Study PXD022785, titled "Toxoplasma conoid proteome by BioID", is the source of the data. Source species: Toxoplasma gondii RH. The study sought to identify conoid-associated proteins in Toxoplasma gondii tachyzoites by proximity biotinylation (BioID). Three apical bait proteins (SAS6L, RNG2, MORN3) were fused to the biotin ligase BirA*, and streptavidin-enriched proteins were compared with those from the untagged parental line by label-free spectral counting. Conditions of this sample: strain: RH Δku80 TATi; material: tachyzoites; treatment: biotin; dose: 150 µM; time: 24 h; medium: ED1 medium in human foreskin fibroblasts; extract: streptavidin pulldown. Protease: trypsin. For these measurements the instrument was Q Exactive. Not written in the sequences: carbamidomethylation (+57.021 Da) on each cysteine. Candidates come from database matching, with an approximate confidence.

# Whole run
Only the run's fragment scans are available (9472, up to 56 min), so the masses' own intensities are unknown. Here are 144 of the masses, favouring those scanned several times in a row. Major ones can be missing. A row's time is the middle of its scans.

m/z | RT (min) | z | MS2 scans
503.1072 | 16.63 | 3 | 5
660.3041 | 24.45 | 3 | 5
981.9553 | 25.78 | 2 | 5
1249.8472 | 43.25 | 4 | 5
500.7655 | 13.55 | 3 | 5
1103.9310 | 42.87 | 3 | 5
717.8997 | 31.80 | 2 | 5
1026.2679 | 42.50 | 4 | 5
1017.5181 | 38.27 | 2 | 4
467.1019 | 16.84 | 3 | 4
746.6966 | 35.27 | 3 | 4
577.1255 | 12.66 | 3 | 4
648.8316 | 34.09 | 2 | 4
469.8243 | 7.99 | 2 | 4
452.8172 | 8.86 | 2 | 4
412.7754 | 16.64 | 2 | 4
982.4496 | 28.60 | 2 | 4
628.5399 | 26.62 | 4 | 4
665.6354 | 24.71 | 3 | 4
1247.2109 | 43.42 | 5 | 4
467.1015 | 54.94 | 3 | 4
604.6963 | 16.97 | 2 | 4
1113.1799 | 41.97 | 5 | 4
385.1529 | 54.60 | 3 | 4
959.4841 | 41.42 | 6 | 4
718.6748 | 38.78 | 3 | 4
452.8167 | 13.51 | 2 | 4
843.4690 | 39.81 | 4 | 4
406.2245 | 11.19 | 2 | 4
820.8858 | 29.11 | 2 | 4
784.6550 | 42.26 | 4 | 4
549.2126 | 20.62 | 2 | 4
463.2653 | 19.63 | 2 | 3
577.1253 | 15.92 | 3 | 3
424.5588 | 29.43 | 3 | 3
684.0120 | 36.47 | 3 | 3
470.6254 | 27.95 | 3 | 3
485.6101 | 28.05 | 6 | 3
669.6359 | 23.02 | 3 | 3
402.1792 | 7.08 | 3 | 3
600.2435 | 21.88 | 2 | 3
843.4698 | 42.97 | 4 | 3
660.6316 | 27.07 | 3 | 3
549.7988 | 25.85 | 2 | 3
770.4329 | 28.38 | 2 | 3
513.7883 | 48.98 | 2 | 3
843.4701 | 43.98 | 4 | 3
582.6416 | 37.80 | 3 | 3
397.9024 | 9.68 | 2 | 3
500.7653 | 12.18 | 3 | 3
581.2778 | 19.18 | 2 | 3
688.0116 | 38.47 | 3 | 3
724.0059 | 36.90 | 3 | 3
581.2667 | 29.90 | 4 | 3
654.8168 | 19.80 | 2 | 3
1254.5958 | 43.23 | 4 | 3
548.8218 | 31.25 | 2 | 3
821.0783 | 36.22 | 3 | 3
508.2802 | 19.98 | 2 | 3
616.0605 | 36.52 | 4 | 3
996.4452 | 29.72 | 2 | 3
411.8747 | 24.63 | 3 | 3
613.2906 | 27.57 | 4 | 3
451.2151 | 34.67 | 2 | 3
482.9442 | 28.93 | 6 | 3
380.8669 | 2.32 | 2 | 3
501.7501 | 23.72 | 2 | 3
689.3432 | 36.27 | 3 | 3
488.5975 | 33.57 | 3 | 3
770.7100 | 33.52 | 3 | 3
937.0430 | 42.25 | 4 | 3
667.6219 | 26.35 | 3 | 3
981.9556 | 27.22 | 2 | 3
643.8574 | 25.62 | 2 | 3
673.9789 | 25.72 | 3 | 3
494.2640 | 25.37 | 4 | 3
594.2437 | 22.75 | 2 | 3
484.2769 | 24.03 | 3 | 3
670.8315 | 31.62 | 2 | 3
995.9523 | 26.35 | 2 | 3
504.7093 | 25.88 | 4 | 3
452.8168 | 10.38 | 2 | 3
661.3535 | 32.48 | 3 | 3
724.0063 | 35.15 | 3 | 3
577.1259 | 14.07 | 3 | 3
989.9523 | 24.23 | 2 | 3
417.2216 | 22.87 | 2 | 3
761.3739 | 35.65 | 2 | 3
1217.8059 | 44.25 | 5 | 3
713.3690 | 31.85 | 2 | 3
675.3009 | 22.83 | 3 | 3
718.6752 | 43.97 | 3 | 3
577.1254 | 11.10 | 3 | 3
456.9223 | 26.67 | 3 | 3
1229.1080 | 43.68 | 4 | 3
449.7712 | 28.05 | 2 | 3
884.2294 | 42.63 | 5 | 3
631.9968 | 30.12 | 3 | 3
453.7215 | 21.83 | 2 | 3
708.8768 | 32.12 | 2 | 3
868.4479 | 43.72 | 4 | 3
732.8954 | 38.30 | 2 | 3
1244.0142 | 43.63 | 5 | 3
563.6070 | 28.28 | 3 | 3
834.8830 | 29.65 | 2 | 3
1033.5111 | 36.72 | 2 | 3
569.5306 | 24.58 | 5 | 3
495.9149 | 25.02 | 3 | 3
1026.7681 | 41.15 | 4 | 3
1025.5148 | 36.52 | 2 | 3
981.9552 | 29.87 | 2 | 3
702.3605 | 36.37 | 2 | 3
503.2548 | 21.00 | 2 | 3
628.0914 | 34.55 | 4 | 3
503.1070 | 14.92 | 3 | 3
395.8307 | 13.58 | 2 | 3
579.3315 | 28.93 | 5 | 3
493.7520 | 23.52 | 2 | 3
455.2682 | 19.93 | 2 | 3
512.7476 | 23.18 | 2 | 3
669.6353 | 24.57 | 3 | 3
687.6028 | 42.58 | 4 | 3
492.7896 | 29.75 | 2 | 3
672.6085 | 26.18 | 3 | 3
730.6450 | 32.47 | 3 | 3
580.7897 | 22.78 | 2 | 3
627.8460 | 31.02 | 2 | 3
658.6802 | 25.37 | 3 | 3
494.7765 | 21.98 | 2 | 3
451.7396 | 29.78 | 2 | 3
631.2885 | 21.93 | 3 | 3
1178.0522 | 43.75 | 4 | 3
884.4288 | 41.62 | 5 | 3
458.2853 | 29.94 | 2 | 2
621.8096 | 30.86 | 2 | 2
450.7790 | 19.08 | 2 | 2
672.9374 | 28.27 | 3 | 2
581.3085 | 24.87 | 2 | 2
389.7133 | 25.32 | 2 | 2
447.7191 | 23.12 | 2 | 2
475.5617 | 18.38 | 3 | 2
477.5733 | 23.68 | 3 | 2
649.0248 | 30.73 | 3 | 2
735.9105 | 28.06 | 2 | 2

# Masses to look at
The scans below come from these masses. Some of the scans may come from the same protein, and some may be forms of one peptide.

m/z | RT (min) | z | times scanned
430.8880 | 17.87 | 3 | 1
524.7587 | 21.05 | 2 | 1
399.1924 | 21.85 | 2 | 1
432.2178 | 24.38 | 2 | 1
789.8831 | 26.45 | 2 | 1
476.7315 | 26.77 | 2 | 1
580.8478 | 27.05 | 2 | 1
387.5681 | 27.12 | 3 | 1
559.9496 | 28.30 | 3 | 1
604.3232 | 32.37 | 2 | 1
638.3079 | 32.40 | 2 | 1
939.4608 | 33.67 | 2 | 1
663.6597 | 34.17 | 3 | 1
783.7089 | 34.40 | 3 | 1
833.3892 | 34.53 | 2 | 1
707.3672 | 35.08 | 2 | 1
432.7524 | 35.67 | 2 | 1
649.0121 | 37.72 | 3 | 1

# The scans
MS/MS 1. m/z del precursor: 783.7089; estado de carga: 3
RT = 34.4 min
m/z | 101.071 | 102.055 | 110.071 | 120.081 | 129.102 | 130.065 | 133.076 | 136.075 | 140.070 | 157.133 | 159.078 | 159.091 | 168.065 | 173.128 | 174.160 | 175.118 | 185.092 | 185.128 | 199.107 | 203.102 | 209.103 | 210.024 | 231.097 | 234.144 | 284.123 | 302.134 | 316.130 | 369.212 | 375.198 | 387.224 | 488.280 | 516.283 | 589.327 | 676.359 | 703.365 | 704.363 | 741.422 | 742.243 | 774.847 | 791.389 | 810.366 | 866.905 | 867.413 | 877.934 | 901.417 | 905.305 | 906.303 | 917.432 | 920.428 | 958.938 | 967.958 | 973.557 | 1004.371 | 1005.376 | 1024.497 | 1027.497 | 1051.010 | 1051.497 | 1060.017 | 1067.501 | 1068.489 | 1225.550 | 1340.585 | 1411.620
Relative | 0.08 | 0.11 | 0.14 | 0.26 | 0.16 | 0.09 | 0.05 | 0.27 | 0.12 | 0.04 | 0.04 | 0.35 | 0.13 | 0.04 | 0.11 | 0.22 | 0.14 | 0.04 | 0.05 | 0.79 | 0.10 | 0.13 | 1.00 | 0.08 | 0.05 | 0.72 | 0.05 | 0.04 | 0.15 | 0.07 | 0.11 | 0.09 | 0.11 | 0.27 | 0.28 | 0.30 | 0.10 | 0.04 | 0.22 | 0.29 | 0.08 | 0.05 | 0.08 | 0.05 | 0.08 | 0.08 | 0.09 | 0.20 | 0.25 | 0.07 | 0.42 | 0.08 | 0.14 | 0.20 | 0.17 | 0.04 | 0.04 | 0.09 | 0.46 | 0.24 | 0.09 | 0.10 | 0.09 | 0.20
What it could be:
1) TEALTTLAHADSAFEDSTLAER (near certain)
Source protein: Signal recognition particle subunit SRP68 (BN1205_076480, A0A0F7UWW5)
Fragment ions:
175.118 → y1
375.198 → y3
488.280 → y4
589.327 → y5
676.359 → y6
791.389 → y7
920.428 → y8
1067.501 → y9
1340.585 → y12
1411.620 → y13
774.847 → y14 2+
810.366 → y15 2+
866.905 → y16 2+
917.432 → y17 2+
967.958 → y18 2+
1024.497 → y19 2+
1060.017 → y20 2+
231.097 → b2
302.134 → b3
958.938 → y18-H2O 2+
1051.010 → y20-H2O 2+
1051.497 → y20-NH3 2+
284.123 → b3-H2O
203.102 → a2
157.133 → AL-CO internal
159.078 → SA internal
185.128 → AL internal
209.103 → AH internal
387.224 → ALTT internal
102.055 → imm(E)
110.071 → imm(H)
120.081 → imm(F)
867.413 → y16 2+ isotope

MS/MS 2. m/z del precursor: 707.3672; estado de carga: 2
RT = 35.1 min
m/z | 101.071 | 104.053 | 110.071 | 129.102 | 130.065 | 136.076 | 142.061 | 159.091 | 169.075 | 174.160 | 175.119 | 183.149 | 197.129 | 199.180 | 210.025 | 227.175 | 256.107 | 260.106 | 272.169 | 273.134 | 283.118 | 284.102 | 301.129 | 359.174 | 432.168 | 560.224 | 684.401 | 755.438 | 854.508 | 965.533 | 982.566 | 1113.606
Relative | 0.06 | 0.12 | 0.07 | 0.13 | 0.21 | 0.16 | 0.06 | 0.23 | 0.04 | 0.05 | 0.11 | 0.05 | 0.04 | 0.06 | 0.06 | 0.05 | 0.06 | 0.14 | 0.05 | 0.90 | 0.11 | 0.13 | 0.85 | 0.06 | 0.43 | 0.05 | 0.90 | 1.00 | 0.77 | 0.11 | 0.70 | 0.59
What it could be:
1) NWMQVAPLTTPR (near certain)
Source protein: Kelch motif domain-containing protein (BN1205_072700, B9QAT4)
Fragment ions:
175.119 → y1
272.169 → y2
684.401 → y6
755.438 → y7
854.508 → y8
982.566 → y9
1113.606 → y10
301.129 → b2
432.168 → b3
560.224 → b4
965.533 → y9-NH3
283.118 → b2-H2O
284.102 → b2-NH3
273.134 → a2
260.106 → MQ internal
359.174 → MQV internal
101.071 → imm(Q)
104.053 → imm(M)
159.091 → imm(W)

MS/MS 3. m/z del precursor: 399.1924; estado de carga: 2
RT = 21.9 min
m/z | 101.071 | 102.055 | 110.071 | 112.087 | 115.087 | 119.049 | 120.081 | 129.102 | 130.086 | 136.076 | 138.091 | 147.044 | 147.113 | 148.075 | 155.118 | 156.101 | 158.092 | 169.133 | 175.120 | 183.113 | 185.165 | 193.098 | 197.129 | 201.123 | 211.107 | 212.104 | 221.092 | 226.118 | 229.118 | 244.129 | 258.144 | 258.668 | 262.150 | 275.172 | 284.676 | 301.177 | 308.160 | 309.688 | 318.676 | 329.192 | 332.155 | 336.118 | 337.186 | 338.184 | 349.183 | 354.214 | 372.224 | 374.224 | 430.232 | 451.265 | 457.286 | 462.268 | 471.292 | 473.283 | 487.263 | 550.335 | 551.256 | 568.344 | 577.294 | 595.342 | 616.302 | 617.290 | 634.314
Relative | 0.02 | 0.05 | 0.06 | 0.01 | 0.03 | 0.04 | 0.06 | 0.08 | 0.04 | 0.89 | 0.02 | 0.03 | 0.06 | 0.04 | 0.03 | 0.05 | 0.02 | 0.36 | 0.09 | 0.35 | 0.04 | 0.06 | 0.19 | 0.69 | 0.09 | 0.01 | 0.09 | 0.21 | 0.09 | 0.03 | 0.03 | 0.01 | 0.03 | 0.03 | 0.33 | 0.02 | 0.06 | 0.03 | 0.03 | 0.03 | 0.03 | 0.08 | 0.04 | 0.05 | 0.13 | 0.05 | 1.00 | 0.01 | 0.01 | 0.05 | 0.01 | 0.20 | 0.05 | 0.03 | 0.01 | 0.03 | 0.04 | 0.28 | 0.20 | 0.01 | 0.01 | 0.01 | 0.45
What it could be:
1) YGDLSSR (near certain)
Source protein: Signal recognition particle subunit SRP68 (BN1205_076480, A0A0F7UWW5)
Fragment ions:
175.120 → y1
262.150 → y2
349.183 → y3
462.268 → y4
577.294 → y5
634.314 → y6
221.092 → b2
336.118 → b3
158.092 → y1-NH3
332.155 → y3-NH3
616.302 → y6-H2O
617.290 → y6-NH3
193.098 → a2
112.087 → imm(R-NH3)
136.076 → imm(Y)

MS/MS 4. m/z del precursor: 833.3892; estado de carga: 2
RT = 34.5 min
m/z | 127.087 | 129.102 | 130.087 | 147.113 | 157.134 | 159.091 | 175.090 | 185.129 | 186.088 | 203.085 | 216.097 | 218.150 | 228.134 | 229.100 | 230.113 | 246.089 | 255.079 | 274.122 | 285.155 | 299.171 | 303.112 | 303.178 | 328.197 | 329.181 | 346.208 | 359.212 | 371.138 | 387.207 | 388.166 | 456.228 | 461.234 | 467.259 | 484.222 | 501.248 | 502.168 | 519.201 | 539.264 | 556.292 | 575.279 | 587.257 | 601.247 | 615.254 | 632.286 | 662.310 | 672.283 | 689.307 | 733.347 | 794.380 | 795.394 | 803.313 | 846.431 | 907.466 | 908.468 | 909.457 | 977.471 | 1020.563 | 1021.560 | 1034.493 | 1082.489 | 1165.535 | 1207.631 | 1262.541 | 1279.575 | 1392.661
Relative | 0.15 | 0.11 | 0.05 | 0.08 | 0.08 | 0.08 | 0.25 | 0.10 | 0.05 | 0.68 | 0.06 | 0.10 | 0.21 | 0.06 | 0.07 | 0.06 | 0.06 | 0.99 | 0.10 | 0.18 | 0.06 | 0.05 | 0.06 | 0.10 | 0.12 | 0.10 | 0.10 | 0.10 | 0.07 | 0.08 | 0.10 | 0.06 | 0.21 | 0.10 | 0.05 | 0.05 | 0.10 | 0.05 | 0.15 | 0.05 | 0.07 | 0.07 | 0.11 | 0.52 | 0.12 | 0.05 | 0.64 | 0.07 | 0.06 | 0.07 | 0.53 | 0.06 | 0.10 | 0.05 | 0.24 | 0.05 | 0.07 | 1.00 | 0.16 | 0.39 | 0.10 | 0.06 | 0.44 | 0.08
What it could be:
1) AMALNMGMLASNDQAK (near certain)
Source protein: 2-oxoglutarate/malate translocase OMT (BN1205_021420, B6KDT4)
Fragment ions:
147.113 → y1
218.150 → y2
346.208 → y3
461.234 → y4
575.279 → y5
662.310 → y6
733.347 → y7
846.431 → y8
977.471 → y9
1034.493 → y10
1165.535 → y11
1279.575 → y12
1392.661 → y13
203.085 → b2
274.122 → b3
387.207 → b4
501.248 → b5
632.286 → b6
689.307 → b7
129.102 → y1-H2O
130.087 → y1-NH3
328.197 → y3-H2O
329.181 → y3-NH3
1262.541 → y12-NH3
484.222 → b5-NH3
672.283 → b7-NH3
175.090 → a2
359.212 → a4
157.134 → AL-CO internal
185.129 → AL internal
228.134 → LN internal
246.089 → NM internal
299.171 → ALN internal
303.112 → NMG internal

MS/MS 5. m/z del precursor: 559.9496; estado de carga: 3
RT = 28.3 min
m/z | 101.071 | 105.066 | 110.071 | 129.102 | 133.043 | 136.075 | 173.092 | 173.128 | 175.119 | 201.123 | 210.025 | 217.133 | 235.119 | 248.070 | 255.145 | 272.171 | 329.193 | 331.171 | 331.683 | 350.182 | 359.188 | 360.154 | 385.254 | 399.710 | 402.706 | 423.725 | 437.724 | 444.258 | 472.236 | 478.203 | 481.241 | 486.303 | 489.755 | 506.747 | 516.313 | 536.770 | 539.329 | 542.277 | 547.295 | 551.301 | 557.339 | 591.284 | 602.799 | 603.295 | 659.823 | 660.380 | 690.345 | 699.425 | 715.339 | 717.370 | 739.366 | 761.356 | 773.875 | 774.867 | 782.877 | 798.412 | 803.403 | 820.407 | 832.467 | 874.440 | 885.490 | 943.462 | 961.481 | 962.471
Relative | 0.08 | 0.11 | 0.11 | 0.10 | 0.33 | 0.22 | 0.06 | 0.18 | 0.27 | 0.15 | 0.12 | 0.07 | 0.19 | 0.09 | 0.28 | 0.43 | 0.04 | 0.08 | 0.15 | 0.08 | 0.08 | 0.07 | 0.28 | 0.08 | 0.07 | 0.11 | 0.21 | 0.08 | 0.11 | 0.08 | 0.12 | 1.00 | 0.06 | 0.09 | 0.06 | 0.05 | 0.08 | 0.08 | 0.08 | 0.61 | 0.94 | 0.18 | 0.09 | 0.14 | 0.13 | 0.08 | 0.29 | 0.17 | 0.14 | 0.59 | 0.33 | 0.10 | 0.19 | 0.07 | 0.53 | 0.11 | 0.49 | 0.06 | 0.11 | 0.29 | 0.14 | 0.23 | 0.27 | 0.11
What it could be:
1) LSSRPFDASCATLPR (near certain)
Source protein: Kelch motif domain-containing protein (BN1205_072700, B9QAT4)
Fragment ions:
175.119 → y1
272.171 → y2
385.254 → y3
486.303 → y4
557.339 → y5
717.370 → y6
359.188 → y6 2+
402.706 → y7 2+
739.366 → y13 2+
782.877 → y14 2+
201.123 → b2
444.258 → b4
803.403 → b7
874.440 → b8
437.724 → b8 2+
961.481 → b9
481.241 → b9 2+
255.145 → y2-NH3
539.329 → y5-H2O
350.182 → y6-H2O 2+
773.875 → y14-H2O 2+
943.462 → b9-H2O
472.236 → b9-H2O 2+
173.128 → a2
173.092 → AT internal
248.070 → SC internal
331.171 → SSR internal
360.154 → PFD internal
133.043 → imm(C(cam))

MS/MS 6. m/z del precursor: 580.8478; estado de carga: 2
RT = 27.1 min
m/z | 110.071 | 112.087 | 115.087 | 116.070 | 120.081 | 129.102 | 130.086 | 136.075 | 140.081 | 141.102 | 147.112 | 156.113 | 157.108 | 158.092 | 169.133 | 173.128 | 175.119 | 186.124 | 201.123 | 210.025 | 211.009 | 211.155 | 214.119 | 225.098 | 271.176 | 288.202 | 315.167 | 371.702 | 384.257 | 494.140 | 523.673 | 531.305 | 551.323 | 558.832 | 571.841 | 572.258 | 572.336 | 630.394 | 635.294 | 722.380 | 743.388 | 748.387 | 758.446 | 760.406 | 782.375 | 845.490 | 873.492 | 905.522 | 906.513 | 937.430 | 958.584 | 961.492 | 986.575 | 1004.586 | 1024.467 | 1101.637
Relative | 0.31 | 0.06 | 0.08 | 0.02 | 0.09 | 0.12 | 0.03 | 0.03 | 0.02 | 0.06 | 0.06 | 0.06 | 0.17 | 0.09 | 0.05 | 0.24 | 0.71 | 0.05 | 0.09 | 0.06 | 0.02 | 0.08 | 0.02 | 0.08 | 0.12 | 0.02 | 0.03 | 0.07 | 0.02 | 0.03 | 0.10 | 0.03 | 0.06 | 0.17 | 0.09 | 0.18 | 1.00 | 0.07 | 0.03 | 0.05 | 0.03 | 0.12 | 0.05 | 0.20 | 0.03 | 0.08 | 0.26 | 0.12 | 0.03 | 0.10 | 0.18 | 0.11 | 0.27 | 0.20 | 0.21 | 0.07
What it could be:
1) RVFQGTALLR (near certain)
Source protein: 40S ribosomal protein S9, putative (BN1205_003310, B9PQU8)
Fragment ions:
175.119 → y1
288.202 → y2
630.394 → y6
758.446 → y7
905.522 → y8
1004.586 → y9
531.305 → b4
760.406 → b7
873.492 → b8
986.575 → b9
157.108 → y1-H2O
158.092 → y1-NH3
271.176 → y2-NH3
384.257 → y3-NH3
743.388 → b7-NH3
371.702 → b7-H2O 2+
958.584 → a9
571.841 → precursor-H2O 2+
572.336 → precursor-NH3 2+
112.087 → imm(R-NH3)
120.081 → imm(F)

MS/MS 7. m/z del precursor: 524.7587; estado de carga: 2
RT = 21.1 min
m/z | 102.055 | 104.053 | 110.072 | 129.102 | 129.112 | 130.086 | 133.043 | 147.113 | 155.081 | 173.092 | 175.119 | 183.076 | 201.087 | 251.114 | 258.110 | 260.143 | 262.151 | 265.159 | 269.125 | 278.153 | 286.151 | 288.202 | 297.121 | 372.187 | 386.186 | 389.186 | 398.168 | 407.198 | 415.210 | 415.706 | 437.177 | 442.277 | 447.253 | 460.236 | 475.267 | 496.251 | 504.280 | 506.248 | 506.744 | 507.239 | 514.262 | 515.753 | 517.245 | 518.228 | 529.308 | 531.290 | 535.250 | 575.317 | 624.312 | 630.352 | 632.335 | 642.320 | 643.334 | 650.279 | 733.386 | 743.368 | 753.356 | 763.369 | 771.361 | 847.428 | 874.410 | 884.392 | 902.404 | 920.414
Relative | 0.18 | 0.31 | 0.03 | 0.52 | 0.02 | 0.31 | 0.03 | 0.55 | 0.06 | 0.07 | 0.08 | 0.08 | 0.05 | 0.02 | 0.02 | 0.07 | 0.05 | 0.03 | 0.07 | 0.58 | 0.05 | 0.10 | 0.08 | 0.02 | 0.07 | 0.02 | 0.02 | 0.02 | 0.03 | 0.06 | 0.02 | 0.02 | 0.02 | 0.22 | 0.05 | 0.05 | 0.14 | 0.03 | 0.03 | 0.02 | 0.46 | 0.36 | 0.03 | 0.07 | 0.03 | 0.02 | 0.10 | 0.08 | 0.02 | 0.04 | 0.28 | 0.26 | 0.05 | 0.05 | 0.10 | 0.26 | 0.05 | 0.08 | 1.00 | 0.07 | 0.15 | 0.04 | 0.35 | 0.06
What it could be:
1) ERLDQEMK (near certain)
Source protein: 40S ribosomal protein S9, putative (BN1205_003310, B9PQU8)
Fragment ions:
147.113 → y1
278.153 → y2
407.198 → y3
535.250 → y4
650.279 → y5
763.369 → y6
460.236 → y7 2+
286.151 → b2
514.262 → b4
642.320 → b5
771.361 → b6
386.186 → b6 2+
902.404 → b7
129.102 → y1-H2O
130.086 → y1-NH3
260.143 → y2-H2O
389.186 → y3-H2O
517.245 → y4-H2O
518.228 → y4-NH3
269.125 → b2-NH3
496.251 → b4-H2O
624.312 → b5-H2O
753.356 → b6-H2O
884.392 → b7-H2O
102.055 → a1
743.368 → a6
874.410 → a7
515.753 → precursor-H2O 2+
258.110 → QE internal
104.053 → imm(M)

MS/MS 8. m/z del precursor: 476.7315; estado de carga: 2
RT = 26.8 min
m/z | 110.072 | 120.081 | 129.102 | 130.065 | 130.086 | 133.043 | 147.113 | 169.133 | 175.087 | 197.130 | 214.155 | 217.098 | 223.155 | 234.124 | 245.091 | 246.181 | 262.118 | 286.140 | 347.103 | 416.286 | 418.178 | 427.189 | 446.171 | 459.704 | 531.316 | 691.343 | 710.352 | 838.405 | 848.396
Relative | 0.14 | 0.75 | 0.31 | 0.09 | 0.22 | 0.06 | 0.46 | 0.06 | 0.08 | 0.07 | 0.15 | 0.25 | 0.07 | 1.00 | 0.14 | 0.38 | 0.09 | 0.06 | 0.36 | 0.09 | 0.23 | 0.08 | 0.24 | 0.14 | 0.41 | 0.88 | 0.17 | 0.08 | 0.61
What it could be:
1) NFCDAVVK (near certain)
Source protein: 2-oxoglutarate/malate translocase OMT (BN1205_021420, B6KDT4)
Fragment ions:
147.113 → y1
246.181 → y2
416.286 → y4
531.316 → y5
691.343 → y6
838.405 → y7
262.118 → b2
129.102 → y1-H2O
130.086 → y1-NH3
245.091 → b2-NH3
234.124 → a2
286.140 → DAV internal
347.103 → CDA internal
446.171 → CDAV internal
120.081 → imm(F)
133.043 → imm(C(cam))

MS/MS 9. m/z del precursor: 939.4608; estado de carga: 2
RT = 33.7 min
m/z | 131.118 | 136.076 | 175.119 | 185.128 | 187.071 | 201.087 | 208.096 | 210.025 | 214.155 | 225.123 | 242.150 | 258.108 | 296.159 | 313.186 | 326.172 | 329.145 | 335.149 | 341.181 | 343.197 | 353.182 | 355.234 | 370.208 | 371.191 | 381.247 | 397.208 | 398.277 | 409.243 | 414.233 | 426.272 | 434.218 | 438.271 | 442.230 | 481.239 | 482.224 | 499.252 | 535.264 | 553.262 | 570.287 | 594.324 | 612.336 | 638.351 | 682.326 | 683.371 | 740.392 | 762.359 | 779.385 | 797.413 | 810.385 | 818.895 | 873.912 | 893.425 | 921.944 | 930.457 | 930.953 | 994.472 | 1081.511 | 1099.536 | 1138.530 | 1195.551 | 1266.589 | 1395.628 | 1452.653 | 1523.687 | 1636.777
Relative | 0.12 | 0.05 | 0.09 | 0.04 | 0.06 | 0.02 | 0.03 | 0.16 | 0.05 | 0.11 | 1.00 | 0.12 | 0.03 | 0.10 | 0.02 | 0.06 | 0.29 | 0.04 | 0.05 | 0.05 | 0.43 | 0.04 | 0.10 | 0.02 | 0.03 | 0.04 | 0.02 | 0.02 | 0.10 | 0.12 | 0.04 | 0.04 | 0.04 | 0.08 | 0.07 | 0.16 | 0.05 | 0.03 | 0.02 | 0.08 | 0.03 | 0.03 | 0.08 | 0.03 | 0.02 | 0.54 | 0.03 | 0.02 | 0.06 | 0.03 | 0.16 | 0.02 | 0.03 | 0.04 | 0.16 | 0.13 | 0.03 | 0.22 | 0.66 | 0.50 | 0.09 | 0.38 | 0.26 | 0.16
What it could be:
1) IQLAGEAGGSTNPFTVCR (near certain)
Source protein: 2-oxoglutarate/malate translocase OMT (BN1205_021420, B6KDT4)
Fragment ions:
175.119 → y1
335.149 → y2
434.218 → y3
535.264 → y4
682.326 → y5
779.385 → y6
893.425 → y7
994.472 → y8
1081.511 → y9
1138.530 → y10
1195.551 → y11
1266.589 → y12
1395.628 → y13
1452.653 → y14
1523.687 → y15
1636.777 → y16
818.895 → y16 2+
242.150 → b2
355.234 → b3
426.272 → b4
612.336 → b6
683.371 → b7
740.392 → b8
797.413 → b9
1099.536 → b12
810.385 → y16-NH3 2+
873.912 → y17-H2O 2+
225.123 → b2-NH3
409.243 → b4-NH3
594.324 → b6-H2O
214.155 → a2
398.277 → a4
930.457 → precursor-H2O 2+
930.953 → precursor-NH3 2+
185.128 → LA internal
187.071 → GE internal
201.087 → EA internal
258.108 → AGE internal
313.186 → QLA internal
329.145 → AGEA internal
370.208 → QLAG internal
371.191 → LAGE internal

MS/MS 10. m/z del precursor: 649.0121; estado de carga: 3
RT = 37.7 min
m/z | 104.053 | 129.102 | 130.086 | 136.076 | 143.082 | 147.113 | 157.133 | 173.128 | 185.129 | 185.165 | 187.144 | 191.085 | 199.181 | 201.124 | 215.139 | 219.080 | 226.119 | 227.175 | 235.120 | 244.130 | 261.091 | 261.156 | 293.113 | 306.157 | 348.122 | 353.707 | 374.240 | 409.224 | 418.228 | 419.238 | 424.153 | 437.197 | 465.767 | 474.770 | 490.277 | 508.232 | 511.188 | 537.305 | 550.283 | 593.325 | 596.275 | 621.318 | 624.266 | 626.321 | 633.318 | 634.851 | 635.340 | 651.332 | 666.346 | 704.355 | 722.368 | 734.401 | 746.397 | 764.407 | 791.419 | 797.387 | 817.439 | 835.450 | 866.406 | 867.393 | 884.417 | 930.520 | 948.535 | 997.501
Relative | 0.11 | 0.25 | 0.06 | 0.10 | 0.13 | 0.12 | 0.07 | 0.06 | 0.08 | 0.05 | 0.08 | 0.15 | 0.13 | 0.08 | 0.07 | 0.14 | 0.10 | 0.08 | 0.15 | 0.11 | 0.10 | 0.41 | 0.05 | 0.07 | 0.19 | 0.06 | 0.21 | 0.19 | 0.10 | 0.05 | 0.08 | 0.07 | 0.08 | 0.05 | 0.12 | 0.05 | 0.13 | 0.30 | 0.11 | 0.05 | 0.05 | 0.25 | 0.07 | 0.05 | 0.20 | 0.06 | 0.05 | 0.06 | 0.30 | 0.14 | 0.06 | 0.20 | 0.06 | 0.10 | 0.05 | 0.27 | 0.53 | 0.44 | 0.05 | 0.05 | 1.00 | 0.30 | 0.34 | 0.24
What it could be:
1) IAPHAMITLISMEYLNK (near certain)
Source protein: 2-oxoglutarate/malate translocase OMT (BN1205_021420, B6KDT4)
Fragment ions:
147.113 → y1
261.156 → y2
374.240 → y3
537.305 → y4
666.346 → y5
797.387 → y6
884.417 → y7
997.501 → y8
185.129 → b2
419.238 → b4
490.277 → b5
621.318 → b6
734.401 → b7
835.450 → b8
418.228 → b8 2+
948.535 → b9
474.770 → b9 2+
129.102 → y1-H2O
130.086 → y1-NH3
244.130 → y2-NH3
866.406 → y7-H2O
867.393 → y7-NH3
817.439 → b8-H2O
409.224 → b8-H2O 2+
930.520 → b9-H2O
465.767 → b9-H2O 2+
157.133 → a2
593.325 → a6
173.128 → IS-CO internal
187.144 → IT-CO internal
191.085 → SM-CO internal
199.181 → LI-CO internal
201.124 → IS internal
215.139 → IT internal
219.080 → SM internal
227.175 → LI internal
235.120 → PH internal
261.091 → ME internal
293.113 → EY internal
306.157 → APH internal
348.122 → SME internal
424.153 → MEY internal
437.197 → PHAM internal
511.188 → SMEY internal
550.283 → PHAMI internal
651.332 → PHAMIT internal
104.053 → imm(M)
136.076 → imm(Y)

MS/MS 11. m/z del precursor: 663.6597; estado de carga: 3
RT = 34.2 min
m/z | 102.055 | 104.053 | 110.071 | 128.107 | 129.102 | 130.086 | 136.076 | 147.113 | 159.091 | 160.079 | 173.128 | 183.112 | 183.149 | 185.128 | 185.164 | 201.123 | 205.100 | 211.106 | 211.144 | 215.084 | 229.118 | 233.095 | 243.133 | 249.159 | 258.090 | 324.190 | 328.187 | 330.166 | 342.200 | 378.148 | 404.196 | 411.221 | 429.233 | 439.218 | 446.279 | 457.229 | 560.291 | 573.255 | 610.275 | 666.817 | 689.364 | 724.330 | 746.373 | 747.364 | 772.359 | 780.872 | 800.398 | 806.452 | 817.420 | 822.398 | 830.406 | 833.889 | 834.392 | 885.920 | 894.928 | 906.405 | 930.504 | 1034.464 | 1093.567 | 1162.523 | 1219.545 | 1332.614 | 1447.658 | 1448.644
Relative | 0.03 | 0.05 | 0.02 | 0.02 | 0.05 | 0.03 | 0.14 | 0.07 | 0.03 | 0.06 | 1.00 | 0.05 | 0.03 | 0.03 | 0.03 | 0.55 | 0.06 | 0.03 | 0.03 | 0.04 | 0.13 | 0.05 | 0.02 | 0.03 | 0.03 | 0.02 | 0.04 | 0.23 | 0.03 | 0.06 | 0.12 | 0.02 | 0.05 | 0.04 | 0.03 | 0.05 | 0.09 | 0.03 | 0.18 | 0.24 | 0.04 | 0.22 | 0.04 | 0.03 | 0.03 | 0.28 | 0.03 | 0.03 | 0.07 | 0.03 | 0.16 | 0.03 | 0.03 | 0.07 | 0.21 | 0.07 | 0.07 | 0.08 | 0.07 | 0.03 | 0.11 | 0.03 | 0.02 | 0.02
What it could be:
1) SLEVLDIGQQCWRPCK (near certain)
Source protein: Kelch motif domain-containing protein (BN1205_072700, B9QAT4)
Fragment ions:
147.113 → y1
404.196 → y3
560.291 → y4
746.373 → y5
906.405 → y6
1034.464 → y7
1162.523 → y8
1219.545 → y9
610.275 → y9 2+
666.817 → y10 2+
1447.658 → y11
724.330 → y11 2+
780.872 → y12 2+
830.406 → y13 2+
894.928 → y14 2+
201.123 → b2
330.166 → b3
429.233 → b4
129.102 → y1-H2O
130.086 → y1-NH3
573.255 → y8-NH3 2+
772.359 → y12-NH3 2+
885.920 → y14-H2O 2+
183.112 → b2-H2O
411.221 → b4-H2O
173.128 → a2
211.106 → EV-H2O internal
229.118 → EV internal
243.133 → LE internal
258.090 → PC internal
324.190 → LEV-H2O internal
328.187 → VLD internal
342.200 → LEV internal
457.229 → EVLD internal
102.055 → imm(E)
159.091 → imm(W)

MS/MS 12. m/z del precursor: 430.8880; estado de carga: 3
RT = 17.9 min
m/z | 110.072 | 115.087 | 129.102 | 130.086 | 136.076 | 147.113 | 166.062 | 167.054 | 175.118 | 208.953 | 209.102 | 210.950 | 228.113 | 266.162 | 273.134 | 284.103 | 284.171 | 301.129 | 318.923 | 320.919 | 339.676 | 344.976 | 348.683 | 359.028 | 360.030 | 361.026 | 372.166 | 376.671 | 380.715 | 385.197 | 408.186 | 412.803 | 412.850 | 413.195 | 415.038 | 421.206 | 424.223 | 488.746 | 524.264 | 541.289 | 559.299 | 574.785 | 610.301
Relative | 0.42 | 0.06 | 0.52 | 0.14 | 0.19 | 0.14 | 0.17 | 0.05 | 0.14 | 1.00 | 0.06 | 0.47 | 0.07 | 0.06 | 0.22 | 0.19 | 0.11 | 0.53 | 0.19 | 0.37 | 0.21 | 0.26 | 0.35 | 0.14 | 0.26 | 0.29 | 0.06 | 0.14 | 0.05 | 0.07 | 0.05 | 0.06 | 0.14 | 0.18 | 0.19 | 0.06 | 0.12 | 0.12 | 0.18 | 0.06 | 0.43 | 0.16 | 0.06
What it could be: unassigned

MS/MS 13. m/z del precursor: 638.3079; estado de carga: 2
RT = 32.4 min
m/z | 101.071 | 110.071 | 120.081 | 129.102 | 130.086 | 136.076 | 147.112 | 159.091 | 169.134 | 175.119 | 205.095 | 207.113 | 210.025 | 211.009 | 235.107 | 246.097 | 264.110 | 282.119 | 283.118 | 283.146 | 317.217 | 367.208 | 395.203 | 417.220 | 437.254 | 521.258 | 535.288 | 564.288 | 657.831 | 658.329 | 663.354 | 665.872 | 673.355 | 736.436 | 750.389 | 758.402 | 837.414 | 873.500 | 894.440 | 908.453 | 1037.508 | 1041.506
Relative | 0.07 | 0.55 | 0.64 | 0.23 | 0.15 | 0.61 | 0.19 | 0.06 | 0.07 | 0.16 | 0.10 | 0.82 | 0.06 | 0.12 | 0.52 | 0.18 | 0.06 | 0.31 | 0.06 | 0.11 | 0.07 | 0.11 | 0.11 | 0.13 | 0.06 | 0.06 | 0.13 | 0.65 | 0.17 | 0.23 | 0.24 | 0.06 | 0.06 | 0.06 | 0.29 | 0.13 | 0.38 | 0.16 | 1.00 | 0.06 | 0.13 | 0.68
What it could be:
1) AYFGSSVFQNR (near certain)
Source protein: Kelch motif domain-containing protein (BN1205_072700, B9QAT4)
Fragment ions:
175.119 → y1
417.220 → y3
564.288 → y4
663.354 → y5
750.389 → y6
837.414 → y7
894.440 → y8
1041.506 → y9
521.258 → y9 2+
235.107 → b2
207.113 → a2
205.095 → FG internal
101.071 → imm(Q)
120.081 → imm(F)
136.076 → imm(Y)

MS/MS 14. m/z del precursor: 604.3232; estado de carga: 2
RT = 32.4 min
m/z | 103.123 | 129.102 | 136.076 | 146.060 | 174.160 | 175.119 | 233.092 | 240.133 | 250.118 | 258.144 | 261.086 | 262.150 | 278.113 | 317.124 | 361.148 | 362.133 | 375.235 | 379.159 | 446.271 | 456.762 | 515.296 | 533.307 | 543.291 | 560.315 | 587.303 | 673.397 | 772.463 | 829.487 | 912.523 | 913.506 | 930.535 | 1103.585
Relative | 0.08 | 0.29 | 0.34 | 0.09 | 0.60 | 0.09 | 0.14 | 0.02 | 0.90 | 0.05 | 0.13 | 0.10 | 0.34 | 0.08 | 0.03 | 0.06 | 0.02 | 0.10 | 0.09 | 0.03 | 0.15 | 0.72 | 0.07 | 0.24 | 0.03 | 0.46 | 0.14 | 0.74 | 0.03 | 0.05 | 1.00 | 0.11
What it could be:
1) NYTGVLNAISR (near certain)
Source protein: 2-oxoglutarate/malate translocase OMT (BN1205_021420, B6KDT4)
Fragment ions:
175.119 → y1
262.150 → y2
375.235 → y3
446.271 → y4
560.315 → y5
673.397 → y6
772.463 → y7
829.487 → y8
930.535 → y9
278.113 → b2
379.159 → b3
543.291 → y5-NH3
912.523 → y9-H2O
913.506 → y9-NH3
456.762 → y9-H2O 2+
261.086 → b2-NH3
361.148 → b3-H2O
362.133 → b3-NH3
250.118 → a2
240.133 → TGV-H2O internal
258.144 → TGV internal
136.076 → imm(Y)

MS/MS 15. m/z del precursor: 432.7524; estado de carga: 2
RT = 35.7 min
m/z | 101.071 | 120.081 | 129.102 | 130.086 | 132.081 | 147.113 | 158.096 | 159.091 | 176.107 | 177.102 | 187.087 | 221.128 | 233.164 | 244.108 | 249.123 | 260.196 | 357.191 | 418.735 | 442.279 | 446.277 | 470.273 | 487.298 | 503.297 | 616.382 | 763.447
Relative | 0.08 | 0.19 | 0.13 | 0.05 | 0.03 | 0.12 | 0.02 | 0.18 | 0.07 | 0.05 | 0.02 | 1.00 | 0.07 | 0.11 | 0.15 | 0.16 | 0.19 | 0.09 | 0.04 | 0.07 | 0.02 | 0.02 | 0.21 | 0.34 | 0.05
What it could be:
1) TFIGWLK (near certain)
Source protein: Kelch motif domain-containing protein (BN1205_072700, B9QAT4)
Fragment ions:
147.113 → y1
260.196 → y2
446.277 → y3
503.297 → y4
616.382 → y5
763.447 → y6
249.123 → b2
129.102 → y1-H2O
130.086 → y1-NH3
221.128 → a2
244.108 → GW internal
357.191 → IGW internal
470.273 → IGWL internal
120.081 → imm(F)
159.091 → imm(W)

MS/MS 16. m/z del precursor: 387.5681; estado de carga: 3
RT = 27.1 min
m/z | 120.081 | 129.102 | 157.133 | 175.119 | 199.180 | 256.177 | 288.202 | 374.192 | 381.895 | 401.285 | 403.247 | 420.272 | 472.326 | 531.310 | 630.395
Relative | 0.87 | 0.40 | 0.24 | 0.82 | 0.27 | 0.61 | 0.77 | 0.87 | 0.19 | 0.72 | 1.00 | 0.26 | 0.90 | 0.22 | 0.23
Same neutral mass as scan 6, at another charge and at about the same time. Shared peaks include scan 6's b4, y1, y2 and y6.
What it could be:
1) RVFQGTALLR (near certain)
Source protein: 40S ribosomal protein S9, putative (BN1205_003310, B9PQU8)
Fragment ions:
175.119 → y1
288.202 → y2
401.285 → y3
472.326 → y4
630.395 → y6
256.177 → b2
403.247 → b3
531.310 → b4
120.081 → b2-NH3 2+
381.895 → precursor-NH3 3+

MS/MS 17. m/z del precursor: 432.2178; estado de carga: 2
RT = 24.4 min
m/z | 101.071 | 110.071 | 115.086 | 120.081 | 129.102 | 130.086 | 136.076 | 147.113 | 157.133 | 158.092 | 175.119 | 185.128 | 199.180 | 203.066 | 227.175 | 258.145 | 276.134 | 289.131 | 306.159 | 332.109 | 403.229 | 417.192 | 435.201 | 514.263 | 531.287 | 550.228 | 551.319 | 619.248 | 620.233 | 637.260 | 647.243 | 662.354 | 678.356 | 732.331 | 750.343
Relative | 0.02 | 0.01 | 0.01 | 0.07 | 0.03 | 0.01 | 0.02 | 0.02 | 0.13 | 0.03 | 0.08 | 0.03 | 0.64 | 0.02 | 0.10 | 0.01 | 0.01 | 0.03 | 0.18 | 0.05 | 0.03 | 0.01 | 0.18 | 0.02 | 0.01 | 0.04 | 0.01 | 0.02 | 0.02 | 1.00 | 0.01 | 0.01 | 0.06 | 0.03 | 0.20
What it could be:
1) IISDEMR (near certain)
Source protein: 2-oxoglutarate/malate translocase OMT (BN1205_021420, B6KDT4)
Fragment ions:
175.119 → y1
306.159 → y2
435.201 → y3
550.228 → y4
637.260 → y5
750.343 → y6
227.175 → b2
158.092 → y1-NH3
289.131 → y2-NH3
417.192 → y3-H2O
619.248 → y5-H2O
620.233 → y5-NH3
732.331 → y6-H2O
199.180 → a2
203.066 → SD internal
332.109 → SDE internal

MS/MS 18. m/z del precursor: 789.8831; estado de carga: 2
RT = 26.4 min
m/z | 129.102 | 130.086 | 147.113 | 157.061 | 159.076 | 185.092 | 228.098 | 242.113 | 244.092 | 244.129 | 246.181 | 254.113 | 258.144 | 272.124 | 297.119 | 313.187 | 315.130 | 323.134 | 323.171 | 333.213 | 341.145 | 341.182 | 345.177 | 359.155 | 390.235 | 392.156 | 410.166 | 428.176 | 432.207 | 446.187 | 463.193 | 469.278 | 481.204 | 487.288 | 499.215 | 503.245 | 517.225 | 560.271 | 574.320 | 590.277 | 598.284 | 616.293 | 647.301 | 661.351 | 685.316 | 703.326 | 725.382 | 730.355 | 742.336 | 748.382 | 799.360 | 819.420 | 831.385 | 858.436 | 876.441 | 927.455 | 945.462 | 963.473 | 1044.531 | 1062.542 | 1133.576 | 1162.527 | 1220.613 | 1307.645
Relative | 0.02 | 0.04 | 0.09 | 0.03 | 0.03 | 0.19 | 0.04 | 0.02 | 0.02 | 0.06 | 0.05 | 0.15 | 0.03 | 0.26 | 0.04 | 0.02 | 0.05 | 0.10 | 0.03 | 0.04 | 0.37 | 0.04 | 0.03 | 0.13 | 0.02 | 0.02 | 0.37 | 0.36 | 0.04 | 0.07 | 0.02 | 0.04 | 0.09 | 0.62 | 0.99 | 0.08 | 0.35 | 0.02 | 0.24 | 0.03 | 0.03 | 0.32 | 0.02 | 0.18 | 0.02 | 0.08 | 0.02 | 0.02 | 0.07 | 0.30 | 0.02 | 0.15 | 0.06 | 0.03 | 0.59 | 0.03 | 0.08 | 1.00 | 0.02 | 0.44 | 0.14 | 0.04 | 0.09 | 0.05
What it could be:
1) (ac)-AASSSAVSGASSSPGSVK (near certain)
Source protein: 2-oxoglutarate/malate translocase OMT (BN1205_021420, B6KDT4)
Fragment ions:
147.113 → y1
246.181 → y2
333.213 → y3
390.235 → y4
487.288 → y5
574.320 → y6
661.351 → y7
748.382 → y8
819.420 → y9
876.441 → y10
963.473 → y11
1062.542 → y12
1133.576 → y13
1220.613 → y14
1307.645 → y15
185.092 → b2
272.124 → b3
359.155 → b4
446.187 → b5
517.225 → b6
616.293 → b7
703.326 → b8
831.385 → b10
129.102 → y1-H2O
130.086 → y1-NH3
469.278 → y5-H2O
858.436 → y10-H2O
945.462 → y11-H2O
1044.531 → y12-H2O
254.113 → b3-H2O
341.145 → b4-H2O
428.176 → b5-H2O
499.215 → b6-H2O
598.284 → b7-H2O
685.316 → b8-H2O
742.336 → b9-H2O
244.129 → a3
159.076 → AS internal
242.113 → SPG internal
258.144 → SAV internal
341.182 → PGSV internal
345.177 → SSAV internal

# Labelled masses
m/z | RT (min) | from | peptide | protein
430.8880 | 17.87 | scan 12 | no label | -
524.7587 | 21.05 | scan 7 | ERLDQEMK | 40S ribosomal protein S9, putative (B9PQU8)
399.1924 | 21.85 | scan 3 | YGDLSSR | Signal recognition particle subunit SRP68 (A0A0F7UWW5)
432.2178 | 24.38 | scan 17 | IISDEMR | 2-oxoglutarate/malate translocase OMT (B6KDT4)
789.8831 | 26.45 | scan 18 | (ac)-AASSSAVSGASSSPGSVK | 2-oxoglutarate/malate translocase OMT (B6KDT4)
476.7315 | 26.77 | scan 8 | NFCDAVVK | 2-oxoglutarate/malate translocase OMT (B6KDT4)
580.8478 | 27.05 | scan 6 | RVFQGTALLR | 40S ribosomal protein S9, putative (B9PQU8)
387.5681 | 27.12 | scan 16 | RVFQGTALLR | 40S ribosomal protein S9, putative (B9PQU8)
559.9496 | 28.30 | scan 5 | LSSRPFDASCATLPR | Kelch motif domain-containing protein (B9QAT4)
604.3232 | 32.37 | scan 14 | NYTGVLNAISR | 2-oxoglutarate/malate translocase OMT (B6KDT4)
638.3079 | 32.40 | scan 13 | AYFGSSVFQNR | Kelch motif domain-containing protein (B9QAT4)
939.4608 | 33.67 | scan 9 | IQLAGEAGGSTNPFTVCR | 2-oxoglutarate/malate translocase OMT (B6KDT4)
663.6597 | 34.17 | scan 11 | SLEVLDIGQQCWRPCK | Kelch motif domain-containing protein (B9QAT4)
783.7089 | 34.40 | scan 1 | TEALTTLAHADSAFEDSTLAER | Signal recognition particle subunit SRP68 (A0A0F7UWW5)
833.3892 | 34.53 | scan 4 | AMALNMGMLASNDQAK | 2-oxoglutarate/malate translocase OMT (B6KDT4)
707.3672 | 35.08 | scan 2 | NWMQVAPLTTPR | Kelch motif domain-containing protein (B9QAT4)
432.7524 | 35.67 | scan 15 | TFIGWLK | Kelch motif domain-containing protein (B9QAT4)
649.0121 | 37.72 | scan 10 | IAPHAMITLISMEYLNK | 2-oxoglutarate/malate translocase OMT (B6KDT4)

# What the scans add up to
- Scans 1 and 3: 2 peptides of Signal recognition particle subunit SRP68 (BN1205_076480, A0A0F7UWW5). These scans cover residues 348-369 and 385-391 of its 678 residues.
- Scans 2, 5, 11, 13 and 15: 5 peptides of Kelch motif domain-containing protein (BN1205_072700, B9QAT4). These scans cover residues 224-238, 317-323, 551-566, 573-583 and 656-667 of its 818 residues.
- Scans 4, 8, 9, 10, 14, 17 and 18: 7 peptides of 2-oxoglutarate/malate translocase OMT (BN1205_021420, B6KDT4). These scans cover residues 2-19, 55-72, 107-113, 170-180, 201-216, 271-278 and 299-315 of its 323 residues.
- Scans 6, 7 and 16: 2 peptides of 40S ribosomal protein S9, putative (BN1205_003310, B9PQU8). These scans cover residues 22-29 and 69-78 of its 188 residues.